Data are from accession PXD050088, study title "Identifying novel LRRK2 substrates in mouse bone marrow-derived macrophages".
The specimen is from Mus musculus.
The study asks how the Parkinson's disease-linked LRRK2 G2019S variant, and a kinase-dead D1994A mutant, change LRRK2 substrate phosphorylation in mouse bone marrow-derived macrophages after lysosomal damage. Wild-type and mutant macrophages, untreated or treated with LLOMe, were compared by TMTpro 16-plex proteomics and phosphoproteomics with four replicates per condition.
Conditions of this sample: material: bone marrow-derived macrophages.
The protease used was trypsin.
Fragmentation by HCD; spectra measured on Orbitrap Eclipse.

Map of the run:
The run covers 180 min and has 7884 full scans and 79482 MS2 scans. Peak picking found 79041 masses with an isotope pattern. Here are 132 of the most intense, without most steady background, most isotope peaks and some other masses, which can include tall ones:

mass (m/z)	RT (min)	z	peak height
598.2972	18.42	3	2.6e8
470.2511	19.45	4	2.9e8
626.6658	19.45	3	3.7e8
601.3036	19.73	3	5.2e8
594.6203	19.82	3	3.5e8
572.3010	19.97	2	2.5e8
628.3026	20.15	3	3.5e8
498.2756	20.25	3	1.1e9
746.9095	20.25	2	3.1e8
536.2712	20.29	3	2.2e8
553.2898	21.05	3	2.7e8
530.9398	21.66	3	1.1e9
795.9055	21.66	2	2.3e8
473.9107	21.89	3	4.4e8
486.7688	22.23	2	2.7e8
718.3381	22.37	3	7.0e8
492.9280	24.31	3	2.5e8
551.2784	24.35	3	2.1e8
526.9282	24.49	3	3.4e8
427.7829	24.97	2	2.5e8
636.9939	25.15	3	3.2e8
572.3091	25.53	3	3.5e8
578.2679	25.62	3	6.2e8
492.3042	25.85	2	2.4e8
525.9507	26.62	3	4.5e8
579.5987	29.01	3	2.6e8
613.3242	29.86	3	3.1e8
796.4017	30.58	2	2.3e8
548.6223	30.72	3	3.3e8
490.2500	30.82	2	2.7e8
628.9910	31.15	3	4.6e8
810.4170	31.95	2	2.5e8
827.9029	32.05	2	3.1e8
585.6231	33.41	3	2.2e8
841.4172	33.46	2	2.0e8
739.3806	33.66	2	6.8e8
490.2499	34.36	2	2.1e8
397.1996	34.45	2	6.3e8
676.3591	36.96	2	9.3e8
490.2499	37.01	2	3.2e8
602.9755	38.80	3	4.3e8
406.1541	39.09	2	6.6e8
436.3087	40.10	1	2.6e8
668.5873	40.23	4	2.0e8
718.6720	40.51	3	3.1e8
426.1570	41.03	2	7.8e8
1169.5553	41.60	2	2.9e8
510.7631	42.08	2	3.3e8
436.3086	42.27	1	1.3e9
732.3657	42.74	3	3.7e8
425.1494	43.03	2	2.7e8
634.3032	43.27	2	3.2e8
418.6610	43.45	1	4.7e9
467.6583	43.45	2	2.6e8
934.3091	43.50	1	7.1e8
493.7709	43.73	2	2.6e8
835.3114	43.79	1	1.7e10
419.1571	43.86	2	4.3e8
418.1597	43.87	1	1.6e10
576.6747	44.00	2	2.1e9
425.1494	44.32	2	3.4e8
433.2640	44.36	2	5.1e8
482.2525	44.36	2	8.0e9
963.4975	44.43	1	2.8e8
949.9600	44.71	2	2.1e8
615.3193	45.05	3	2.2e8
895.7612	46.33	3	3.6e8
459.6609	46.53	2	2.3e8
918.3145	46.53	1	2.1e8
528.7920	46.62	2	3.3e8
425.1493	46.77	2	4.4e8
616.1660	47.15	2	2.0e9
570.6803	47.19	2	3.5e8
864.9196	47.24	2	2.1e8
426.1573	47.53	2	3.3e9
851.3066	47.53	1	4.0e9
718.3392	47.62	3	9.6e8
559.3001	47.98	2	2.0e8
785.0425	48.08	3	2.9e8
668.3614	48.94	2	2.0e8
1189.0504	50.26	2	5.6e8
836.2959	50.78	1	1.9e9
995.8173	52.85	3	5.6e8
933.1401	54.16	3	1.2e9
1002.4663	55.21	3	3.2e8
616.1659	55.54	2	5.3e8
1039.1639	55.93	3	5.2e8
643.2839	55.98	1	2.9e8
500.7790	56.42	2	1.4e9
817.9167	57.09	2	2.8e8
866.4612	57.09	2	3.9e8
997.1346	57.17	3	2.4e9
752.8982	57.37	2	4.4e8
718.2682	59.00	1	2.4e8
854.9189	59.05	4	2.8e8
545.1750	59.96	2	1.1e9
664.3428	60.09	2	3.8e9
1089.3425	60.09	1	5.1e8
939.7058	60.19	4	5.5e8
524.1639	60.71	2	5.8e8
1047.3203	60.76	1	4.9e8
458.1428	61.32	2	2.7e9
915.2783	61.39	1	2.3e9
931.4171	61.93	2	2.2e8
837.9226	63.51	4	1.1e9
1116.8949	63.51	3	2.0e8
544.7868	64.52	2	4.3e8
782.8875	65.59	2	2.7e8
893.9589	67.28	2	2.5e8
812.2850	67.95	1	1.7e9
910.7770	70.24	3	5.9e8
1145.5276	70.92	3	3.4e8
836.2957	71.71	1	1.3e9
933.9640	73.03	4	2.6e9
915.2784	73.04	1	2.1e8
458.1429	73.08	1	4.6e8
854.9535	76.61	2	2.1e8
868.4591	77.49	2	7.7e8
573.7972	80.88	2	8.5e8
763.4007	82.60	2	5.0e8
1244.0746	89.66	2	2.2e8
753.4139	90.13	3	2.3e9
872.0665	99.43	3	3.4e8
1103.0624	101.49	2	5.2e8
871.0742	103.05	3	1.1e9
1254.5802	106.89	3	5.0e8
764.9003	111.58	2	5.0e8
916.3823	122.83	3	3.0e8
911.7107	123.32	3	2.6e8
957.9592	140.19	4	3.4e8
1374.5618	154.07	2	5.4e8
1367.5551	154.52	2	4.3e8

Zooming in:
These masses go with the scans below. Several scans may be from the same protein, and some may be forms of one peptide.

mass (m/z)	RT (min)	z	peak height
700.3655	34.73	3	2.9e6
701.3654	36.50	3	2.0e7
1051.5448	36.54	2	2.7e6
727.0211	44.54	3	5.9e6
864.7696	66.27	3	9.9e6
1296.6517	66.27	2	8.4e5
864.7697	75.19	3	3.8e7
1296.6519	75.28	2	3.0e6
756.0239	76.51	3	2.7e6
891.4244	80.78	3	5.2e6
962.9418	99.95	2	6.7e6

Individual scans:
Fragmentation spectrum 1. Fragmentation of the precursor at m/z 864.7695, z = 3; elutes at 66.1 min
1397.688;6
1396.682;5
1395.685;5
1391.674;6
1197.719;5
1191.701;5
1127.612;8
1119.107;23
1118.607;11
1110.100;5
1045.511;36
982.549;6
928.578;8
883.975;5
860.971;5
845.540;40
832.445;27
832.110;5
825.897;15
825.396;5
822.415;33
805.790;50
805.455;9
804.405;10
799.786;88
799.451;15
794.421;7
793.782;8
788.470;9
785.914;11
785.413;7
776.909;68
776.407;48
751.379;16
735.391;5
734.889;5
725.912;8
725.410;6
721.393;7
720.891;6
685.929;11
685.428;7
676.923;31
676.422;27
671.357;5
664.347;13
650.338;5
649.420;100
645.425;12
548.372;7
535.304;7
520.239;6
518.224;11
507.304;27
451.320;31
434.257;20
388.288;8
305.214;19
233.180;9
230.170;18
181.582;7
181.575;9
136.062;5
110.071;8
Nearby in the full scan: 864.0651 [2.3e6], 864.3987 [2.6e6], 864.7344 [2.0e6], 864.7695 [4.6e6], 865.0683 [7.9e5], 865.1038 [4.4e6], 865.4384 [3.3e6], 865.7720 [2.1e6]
Proposed sequence: [+304.2071]-ETESAPGS[+79.9663]PRAVT[+79.9663]PVPTK[+304.2071] - 99%
Protein: La-related protein 1 (Larp1, Q6ZQ58)
Fragment ions: [(451.32, "y1"), (649.42, "y3"), (845.54, "y5"), (725.41, "y10^2"), (434.26, "b1"), (535.30, "b2"), (664.35, "b3"), (751.38, "b4"), (822.42, "b5"), (928.58, "y6-98"), (676.42, "y10-98^2"), (804.41, "b5-18"), (1045.51, "b8-98"), (734.89, "b12-98^2"), (825.40, "b13-98^2"), (794.42, "a5"), (832.11, "prec-98^3"), (305.21, "intact tag"), (676.92, "y10-98^2 isotope"), (725.91, "y10^2 isotope"), (735.39, "b12-98^2 isotope")]

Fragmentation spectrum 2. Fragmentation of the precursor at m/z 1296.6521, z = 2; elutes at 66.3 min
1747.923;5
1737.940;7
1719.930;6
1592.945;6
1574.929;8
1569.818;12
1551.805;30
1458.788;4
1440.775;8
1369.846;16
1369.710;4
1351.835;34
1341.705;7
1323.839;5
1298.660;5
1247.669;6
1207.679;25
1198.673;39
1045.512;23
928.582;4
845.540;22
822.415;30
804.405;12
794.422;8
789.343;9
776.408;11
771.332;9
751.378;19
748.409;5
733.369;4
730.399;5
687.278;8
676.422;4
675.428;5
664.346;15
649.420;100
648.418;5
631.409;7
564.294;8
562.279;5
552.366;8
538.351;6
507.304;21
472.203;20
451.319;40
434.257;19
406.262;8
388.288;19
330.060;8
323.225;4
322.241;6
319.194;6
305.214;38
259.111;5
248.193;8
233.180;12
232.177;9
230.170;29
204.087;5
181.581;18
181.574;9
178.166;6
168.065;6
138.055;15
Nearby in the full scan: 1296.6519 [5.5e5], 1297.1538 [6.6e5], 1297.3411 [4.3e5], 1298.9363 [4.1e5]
The same neutral mass as scan 1, in a different charge state and at about the same time. The peaks in common include that scan's b1, b3, b4, b5, y1, y3 and y5.
Proposed sequence: [+304.2071]-ETESAPGS[+79.9663]PRAVT[+79.9663]PVPTK[+304.2071] - 99%
Protein: La-related protein 1 (Larp1, Q6ZQ58)
Fragment ions: [(451.32, "y1"), (552.37, "y2"), (649.42, "y3"), (845.54, "y5"), (434.26, "b1"), (664.35, "b3"), (751.38, "b4"), (822.42, "b5"), (631.41, "y3-18"), (928.58, "y6-98"), (1351.84, "y10-98"), (676.42, "y10-98^2"), (733.37, "b4-18"), (804.41, "b5-18"), (1045.51, "b8-98"), (1298.66, "b10-98"), (1369.71, "b11-98"), (406.26, "a1"), (507.30, "a2"), (794.42, "a5"), (1247.67, "prec-98^2"), (305.21, "intact tag")]

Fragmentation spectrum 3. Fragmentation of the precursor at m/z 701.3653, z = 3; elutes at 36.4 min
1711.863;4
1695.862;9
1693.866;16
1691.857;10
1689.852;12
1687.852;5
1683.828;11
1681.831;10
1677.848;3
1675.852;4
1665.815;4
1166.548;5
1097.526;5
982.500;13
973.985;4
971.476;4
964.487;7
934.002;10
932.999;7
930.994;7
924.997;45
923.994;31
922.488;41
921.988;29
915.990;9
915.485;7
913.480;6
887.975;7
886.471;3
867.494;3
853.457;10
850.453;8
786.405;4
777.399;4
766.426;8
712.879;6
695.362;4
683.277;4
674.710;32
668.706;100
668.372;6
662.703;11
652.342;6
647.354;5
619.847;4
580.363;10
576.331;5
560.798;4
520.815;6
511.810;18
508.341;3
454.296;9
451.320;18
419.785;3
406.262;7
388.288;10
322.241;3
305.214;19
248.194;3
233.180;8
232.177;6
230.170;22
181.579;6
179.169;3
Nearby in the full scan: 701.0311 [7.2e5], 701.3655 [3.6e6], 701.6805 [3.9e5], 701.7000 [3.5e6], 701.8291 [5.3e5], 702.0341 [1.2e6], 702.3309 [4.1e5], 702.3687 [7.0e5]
Proposed sequence: [+304.2071]-TK[+304.2071]S[+79.9663]DESGEEK[+304.2071] - 99%
Protein: La-related protein 1 (Larp1, Q6ZQ58)
Fragment ions: [(451.32, "y1"), (580.36, "y2"), (766.43, "y4"), (853.46, "y5"), (982.50, "y6"), (1097.53, "y7"), (406.26, "b1"), (419.79, "b2^2"), (560.80, "b4^2"), (964.49, "y6-18"), (1166.55, "y8-98"), (454.30, "b3-98^2"), (511.81, "b4-98^2"), (576.33, "b5-98^2"), (619.85, "b6-98^2"), (712.88, "b8-98^2"), (777.40, "b9-98^2"), (668.71, "prec-98^3"), (695.36, "prec-18^3"), (305.21, "intact tag")]

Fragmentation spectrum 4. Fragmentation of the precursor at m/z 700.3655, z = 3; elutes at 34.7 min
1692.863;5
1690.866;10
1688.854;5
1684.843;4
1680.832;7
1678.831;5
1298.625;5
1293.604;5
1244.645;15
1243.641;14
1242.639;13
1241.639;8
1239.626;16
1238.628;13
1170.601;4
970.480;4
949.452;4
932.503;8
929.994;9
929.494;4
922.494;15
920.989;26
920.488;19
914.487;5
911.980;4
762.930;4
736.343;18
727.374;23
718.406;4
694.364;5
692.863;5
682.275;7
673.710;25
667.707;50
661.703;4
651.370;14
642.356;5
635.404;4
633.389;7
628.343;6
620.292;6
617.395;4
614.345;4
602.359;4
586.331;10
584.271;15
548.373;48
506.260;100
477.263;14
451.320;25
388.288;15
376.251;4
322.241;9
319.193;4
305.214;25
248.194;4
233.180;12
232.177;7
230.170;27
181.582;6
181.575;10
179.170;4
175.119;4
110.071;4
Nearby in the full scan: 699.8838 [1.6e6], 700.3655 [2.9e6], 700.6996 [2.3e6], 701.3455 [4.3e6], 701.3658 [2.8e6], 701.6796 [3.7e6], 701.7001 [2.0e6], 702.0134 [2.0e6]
Proposed sequence: [+304.2071]-GDGSDSK[+304.2071]ES[+79.9663]PK[+304.2071] - 98%
Protein: La-related protein 1 (Larp1, Q6ZQ58)
Fragment ions: [(451.32, "y1"), (548.37, "y2"), (477.26, "b2"), (736.34, "b5"), (628.34, "b7^2"), (692.86, "b8^2"), (617.40, "y3-98"), (633.39, "y6-98^2"), (762.93, "y9-98^2"), (727.37, "b9-98^2"), (667.71, "prec-98^3"), (694.36, "prec-18^3"), (305.21, "intact tag")]

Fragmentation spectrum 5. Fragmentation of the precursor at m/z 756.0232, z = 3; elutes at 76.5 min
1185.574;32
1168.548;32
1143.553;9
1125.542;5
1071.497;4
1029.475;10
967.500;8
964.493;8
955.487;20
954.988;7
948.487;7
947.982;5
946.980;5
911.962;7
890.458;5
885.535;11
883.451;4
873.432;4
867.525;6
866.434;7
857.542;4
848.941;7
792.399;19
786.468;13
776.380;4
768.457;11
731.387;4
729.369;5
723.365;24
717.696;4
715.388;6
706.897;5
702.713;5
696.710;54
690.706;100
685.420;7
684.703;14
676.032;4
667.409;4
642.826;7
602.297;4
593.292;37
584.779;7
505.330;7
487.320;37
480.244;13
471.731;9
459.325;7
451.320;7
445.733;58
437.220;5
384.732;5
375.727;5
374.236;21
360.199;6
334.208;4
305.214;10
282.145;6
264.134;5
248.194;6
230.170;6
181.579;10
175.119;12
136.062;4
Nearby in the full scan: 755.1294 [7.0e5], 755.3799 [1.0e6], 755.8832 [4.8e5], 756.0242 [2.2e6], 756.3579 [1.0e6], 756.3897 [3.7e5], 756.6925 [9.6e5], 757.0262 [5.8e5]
Proposed sequence: [+304.2071]-S[+79.9663]LPTTVPES[+79.9663]PNYRNAR - 98%
Protein: La-related protein 1 (Larp1, Q6ZQ58)
Fragment ions: [(175.12, "y1"), (360.20, "y3"), (890.46, "y7"), (445.73, "y7^2"), (776.38, "y6-17"), (873.43, "y7-17"), (437.22, "y7-17^2"), (480.24, "y8-98^2"), (1185.57, "y10-98"), (593.29, "y10-98^2"), (642.83, "y11-98^2"), (792.40, "y14-98^2"), (848.94, "y15-98^2"), (487.32, "b2-98"), (685.42, "b4-98"), (786.47, "b5-98"), (866.43, "b5-18"), (885.54, "b6-98"), (723.37, "prec-98^3"), (305.21, "intact tag")]

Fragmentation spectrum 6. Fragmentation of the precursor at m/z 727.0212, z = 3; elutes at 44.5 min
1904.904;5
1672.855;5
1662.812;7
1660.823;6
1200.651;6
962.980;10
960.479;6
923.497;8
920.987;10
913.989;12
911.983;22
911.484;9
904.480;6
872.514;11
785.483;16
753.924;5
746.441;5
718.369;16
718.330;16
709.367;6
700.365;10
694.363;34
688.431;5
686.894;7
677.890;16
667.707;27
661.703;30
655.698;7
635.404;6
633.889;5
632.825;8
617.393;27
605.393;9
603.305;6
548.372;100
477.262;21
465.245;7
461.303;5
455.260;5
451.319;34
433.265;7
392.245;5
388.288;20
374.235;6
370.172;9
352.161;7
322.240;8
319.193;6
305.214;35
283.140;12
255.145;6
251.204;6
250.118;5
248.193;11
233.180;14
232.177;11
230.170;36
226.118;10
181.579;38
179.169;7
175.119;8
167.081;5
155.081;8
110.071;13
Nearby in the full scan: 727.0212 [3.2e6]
Against scan 4, this peptide measures about 79.97 Da heavier. Shared peaks include scan 4's b2, y1 and y2.
Proposed sequence: [+304.2071]-GDGS[+79.9663]DSK[+304.2071]ES[+79.9663]PK[+304.2071] - 60% / [+304.2071]-GDGS[+79.9663]DS[+79.9663]K[+304.2071]ESPK[+304.2071] - 30% / [+304.2071]-GDGSDS[+79.9663]K[+304.2071]ES[+79.9663]PK[+304.2071] - 10%
The site of the modification is ambiguous.
Protein: La-related protein 1 (Larp1, Q6ZQ58)
Fragment ions (top candidate): [(451.32, "y1"), (548.37, "y2"), (477.26, "b2"), (617.39, "y3-98"), (746.44, "y4-98"), (603.31, "b4-98"), (718.33, "b5-98"), (694.36, "prec-98^3"), (305.21, "intact tag")]

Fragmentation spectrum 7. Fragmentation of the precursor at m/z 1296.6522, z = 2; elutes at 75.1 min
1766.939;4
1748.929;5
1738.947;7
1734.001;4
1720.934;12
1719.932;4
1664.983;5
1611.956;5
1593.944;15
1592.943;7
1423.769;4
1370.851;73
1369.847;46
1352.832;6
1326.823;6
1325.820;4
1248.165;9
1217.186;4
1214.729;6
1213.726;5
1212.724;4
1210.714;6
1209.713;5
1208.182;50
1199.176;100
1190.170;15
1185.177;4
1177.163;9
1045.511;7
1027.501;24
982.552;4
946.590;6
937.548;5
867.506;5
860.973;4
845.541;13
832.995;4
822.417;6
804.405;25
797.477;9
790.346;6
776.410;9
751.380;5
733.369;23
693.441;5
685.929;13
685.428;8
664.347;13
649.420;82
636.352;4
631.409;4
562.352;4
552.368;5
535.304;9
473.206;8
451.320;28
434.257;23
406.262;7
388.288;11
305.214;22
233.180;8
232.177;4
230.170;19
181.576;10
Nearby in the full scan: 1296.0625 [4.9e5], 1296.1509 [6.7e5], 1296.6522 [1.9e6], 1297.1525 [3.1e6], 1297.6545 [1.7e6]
Same precursor as scan 2, but 9 min later. A modification may sit on another residue here, which would move the fragments between the two sites. The peaks in common include that scan's b1, b3, y1, y2, y3 and y5.
Proposed sequence: [+304.2071]-ETES[+79.9663]APGS[+79.9663]PRAVTPVPTK[+304.2071] - 98%
Protein: La-related protein 1 (Larp1, Q6ZQ58)
Fragment ions: [(451.32, "y1"), (552.37, "y2"), (649.42, "y3"), (845.54, "y5"), (946.59, "y6"), (1369.85, "y10"), (685.43, "y10^2"), (434.26, "b1"), (535.30, "b2"), (664.35, "b3"), (631.41, "y3-18"), (1352.83, "y10-17"), (1592.94, "y13-98"), (733.37, "b4-98"), (804.41, "b5-98"), (406.26, "a1"), (636.35, "a3"), (305.21, "intact tag"), (685.93, "y10^2 isotope"), (1370.85, "y10 isotope")]

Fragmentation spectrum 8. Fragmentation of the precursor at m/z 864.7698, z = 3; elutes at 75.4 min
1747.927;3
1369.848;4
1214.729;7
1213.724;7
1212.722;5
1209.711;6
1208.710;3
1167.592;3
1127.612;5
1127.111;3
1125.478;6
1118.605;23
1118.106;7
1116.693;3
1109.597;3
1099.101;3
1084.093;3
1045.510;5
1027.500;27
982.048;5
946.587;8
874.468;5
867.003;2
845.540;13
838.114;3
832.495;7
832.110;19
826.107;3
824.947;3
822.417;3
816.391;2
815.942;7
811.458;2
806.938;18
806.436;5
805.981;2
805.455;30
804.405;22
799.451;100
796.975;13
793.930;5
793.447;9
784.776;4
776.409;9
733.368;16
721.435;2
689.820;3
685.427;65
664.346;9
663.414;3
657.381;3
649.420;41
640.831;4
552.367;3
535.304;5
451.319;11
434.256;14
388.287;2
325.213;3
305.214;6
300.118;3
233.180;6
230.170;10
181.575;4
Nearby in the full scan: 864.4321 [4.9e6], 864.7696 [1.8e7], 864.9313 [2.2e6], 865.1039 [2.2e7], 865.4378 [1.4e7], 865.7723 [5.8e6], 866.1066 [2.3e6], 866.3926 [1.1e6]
The same precursor as scan 1, but 9 min later. A modification may sit on another residue here, which would move the fragments between the two sites. Shared peaks include scan 1's b1, b2, b3, y1, y3 and y5.
Proposed sequence: [+304.2071]-ETES[+79.9663]APGS[+79.9663]PRAVTPVPTK[+304.2071] - 99%
Protein: La-related protein 1 (Larp1, Q6ZQ58)
Fragment ions: [(451.32, "y1"), (552.37, "y2"), (649.42, "y3"), (325.21, "y3^2"), (845.54, "y5"), (946.59, "y6"), (1116.69, "y8"), (1369.85, "y10"), (685.43, "y10^2"), (434.26, "b1"), (535.30, "b2"), (664.35, "b3"), (796.98, "y13-98^2"), (832.50, "y14-98^2"), (733.37, "b4-98"), (804.41, "b5-98"), (1125.48, "b8-98"), (689.82, "b10-98^2"), (832.11, "prec-98^3"), (305.21, "intact tag")]

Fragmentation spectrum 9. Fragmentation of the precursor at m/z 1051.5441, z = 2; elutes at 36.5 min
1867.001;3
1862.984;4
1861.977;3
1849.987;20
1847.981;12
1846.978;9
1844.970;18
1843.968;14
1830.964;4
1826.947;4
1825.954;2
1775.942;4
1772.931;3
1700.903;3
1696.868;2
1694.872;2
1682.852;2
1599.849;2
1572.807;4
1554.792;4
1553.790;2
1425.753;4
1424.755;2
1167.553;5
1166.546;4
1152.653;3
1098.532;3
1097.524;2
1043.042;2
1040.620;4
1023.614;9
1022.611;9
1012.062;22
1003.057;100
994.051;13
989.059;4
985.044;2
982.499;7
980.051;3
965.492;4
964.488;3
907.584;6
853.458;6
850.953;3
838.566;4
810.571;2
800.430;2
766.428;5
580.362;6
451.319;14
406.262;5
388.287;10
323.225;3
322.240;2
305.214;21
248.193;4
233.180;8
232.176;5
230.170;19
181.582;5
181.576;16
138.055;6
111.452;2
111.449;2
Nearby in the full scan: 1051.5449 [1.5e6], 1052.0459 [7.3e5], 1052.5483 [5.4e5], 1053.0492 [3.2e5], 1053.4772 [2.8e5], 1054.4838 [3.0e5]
Same neutral mass as scan 3, at another charge and at about the same time. Recurring here: that scan's b1, y1, y2, y4, y5, y6 and y7.
Proposed sequence: [+304.2071]-TK[+304.2071]S[+79.9663]DESGEEK[+304.2071] - 99%
Protein: La-related protein 1 (Larp1, Q6ZQ58)
Fragment ions: [(451.32, "y1"), (580.36, "y2"), (766.43, "y4"), (853.46, "y5"), (982.50, "y6"), (1097.52, "y7"), (406.26, "b1"), (838.57, "b2"), (964.49, "y6-18"), (1166.55, "y8-98"), (907.58, "b3-98"), (1022.61, "b4-98"), (1424.76, "b8-98"), (1553.79, "b9-98"), (810.57, "a2"), (305.21, "intact tag"), (1023.61, "b4-98 isotope"), (1098.53, "y7 isotope"), (1167.55, "y8-98 isotope"), (1425.75, "b8-98 isotope")]

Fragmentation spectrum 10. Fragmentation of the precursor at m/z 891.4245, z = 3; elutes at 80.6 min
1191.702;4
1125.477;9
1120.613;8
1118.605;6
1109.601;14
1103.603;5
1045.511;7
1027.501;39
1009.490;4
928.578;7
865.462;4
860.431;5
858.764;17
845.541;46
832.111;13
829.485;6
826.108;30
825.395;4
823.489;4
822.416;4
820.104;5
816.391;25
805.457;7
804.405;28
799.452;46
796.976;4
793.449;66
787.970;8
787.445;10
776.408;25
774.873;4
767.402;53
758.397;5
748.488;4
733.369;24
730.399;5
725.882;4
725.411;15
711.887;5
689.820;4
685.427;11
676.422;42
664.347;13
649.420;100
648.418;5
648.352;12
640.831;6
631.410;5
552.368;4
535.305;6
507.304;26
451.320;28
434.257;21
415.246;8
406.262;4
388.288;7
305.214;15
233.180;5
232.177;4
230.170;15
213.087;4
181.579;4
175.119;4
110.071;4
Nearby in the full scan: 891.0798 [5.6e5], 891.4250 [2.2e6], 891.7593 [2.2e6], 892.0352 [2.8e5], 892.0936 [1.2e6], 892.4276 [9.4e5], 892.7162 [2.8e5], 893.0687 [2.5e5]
Relative to scan 7, this peptide measures about 79.96 Da heavier. Recurring here: scan 7's b1, b2, b3, y1, y2, y3 and y5. Shifted by that mass, divided by the ion's charge: scan 7's y10^2 to 725.41.
Proposed sequence: [+304.2071]-ETES[+79.9663]APGS[+79.9663]PRAVT[+79.9663]PVPTK[+304.2071] - 85% / another sequence or form - 15%
Protein: La-related protein 1 (Larp1, Q6ZQ58)
Fragment ions: [(451.32, "y1"), (552.37, "y2"), (649.42, "y3"), (748.49, "y4"), (845.54, "y5"), (725.41, "y10^2"), (434.26, "b1"), (535.31, "b2"), (664.35, "b3"), (631.41, "y3-18"), (928.58, "y6-98"), (676.42, "y10-98^2"), (733.37, "b4-98"), (804.41, "b5-98"), (1125.48, "b8-98"), (689.82, "b10-98^2"), (774.87, "b12-98^2"), (406.26, "a1"), (858.76, "prec-98^3"), (305.21, "intact tag")]

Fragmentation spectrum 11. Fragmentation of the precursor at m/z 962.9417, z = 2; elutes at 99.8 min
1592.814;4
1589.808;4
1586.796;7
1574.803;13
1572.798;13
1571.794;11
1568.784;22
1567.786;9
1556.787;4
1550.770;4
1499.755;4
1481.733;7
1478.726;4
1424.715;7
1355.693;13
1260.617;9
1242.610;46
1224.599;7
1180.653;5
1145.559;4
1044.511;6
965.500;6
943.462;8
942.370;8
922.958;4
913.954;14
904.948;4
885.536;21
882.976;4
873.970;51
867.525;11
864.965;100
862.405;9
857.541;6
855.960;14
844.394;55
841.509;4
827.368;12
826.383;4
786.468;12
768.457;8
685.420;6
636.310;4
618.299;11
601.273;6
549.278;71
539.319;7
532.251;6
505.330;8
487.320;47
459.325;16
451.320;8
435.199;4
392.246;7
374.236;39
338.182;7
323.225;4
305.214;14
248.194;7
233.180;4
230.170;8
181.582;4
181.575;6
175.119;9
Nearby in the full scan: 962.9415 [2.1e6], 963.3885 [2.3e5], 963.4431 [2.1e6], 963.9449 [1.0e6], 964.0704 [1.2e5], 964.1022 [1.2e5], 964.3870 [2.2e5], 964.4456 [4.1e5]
Proposed sequence: [+304.2071]-S[+79.9663]LPTTVPES[+79.9663]PNYR - 99%
Protein: La-related protein 1 (Larp1, Q6ZQ58)
Fragment ions: [(175.12, "y1"), (338.18, "y2"), (549.28, "y4"), (942.37, "y7"), (435.20, "y3-17"), (532.25, "y4-17"), (618.30, "y5-98"), (844.39, "y7-98"), (943.46, "y8-98"), (1044.51, "y9-98"), (1145.56, "y10-98"), (1242.61, "y11-98"), (1355.69, "y12-98"), (487.32, "b2-98"), (685.42, "b4-98"), (786.47, "b5-98"), (885.54, "b6-98"), (965.50, "b6-18"), (913.95, "prec-98^2"), (305.21, "intact tag")]

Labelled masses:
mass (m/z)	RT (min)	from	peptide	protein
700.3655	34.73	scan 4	[+304.2071]-GDGSDSK[+304.2071]ES[+79.9663]PK[+304.2071]	Larp1
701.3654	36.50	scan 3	[+304.2071]-TK[+304.2071]S[+79.9663]DESGEEK[+304.2071]	Larp1
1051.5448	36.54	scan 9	[+304.2071]-TK[+304.2071]S[+79.9663]DESGEEK[+304.2071]	Larp1
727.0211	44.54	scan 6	[+304.2071]-GDGS[+79.9663]DSK[+304.2071]ES[+79.9663]PK[+304.2071] (site uncertain)	Larp1
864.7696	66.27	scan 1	[+304.2071]-ETESAPGS[+79.9663]PRAVT[+79.9663]PVPTK[+304.2071]	Larp1
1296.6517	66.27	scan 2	[+304.2071]-ETESAPGS[+79.9663]PRAVT[+79.9663]PVPTK[+304.2071]	Larp1
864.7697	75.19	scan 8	[+304.2071]-ETES[+79.9663]APGS[+79.9663]PRAVTPVPTK[+304.2071]	Larp1
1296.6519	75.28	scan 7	[+304.2071]-ETES[+79.9663]APGS[+79.9663]PRAVTPVPTK[+304.2071]	Larp1
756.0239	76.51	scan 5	[+304.2071]-S[+79.9663]LPTTVPES[+79.9663]PNYRNAR	Larp1
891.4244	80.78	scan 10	[+304.2071]-ETES[+79.9663]APGS[+79.9663]PRAVT[+79.9663]PVPTK[+304.2071]	Larp1
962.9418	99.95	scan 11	[+304.2071]-S[+79.9663]LPTTVPES[+79.9663]PNYR	Larp1

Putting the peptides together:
- Scans 1, 2, 3, 4, 5, 6, 7, 8, 9, 10 and 11: 5 peptides of La-related protein 1 (Larp1, Q6ZQ58). These scans cover residues 185-205, 491-508 and 743-758 of its 1072 residues.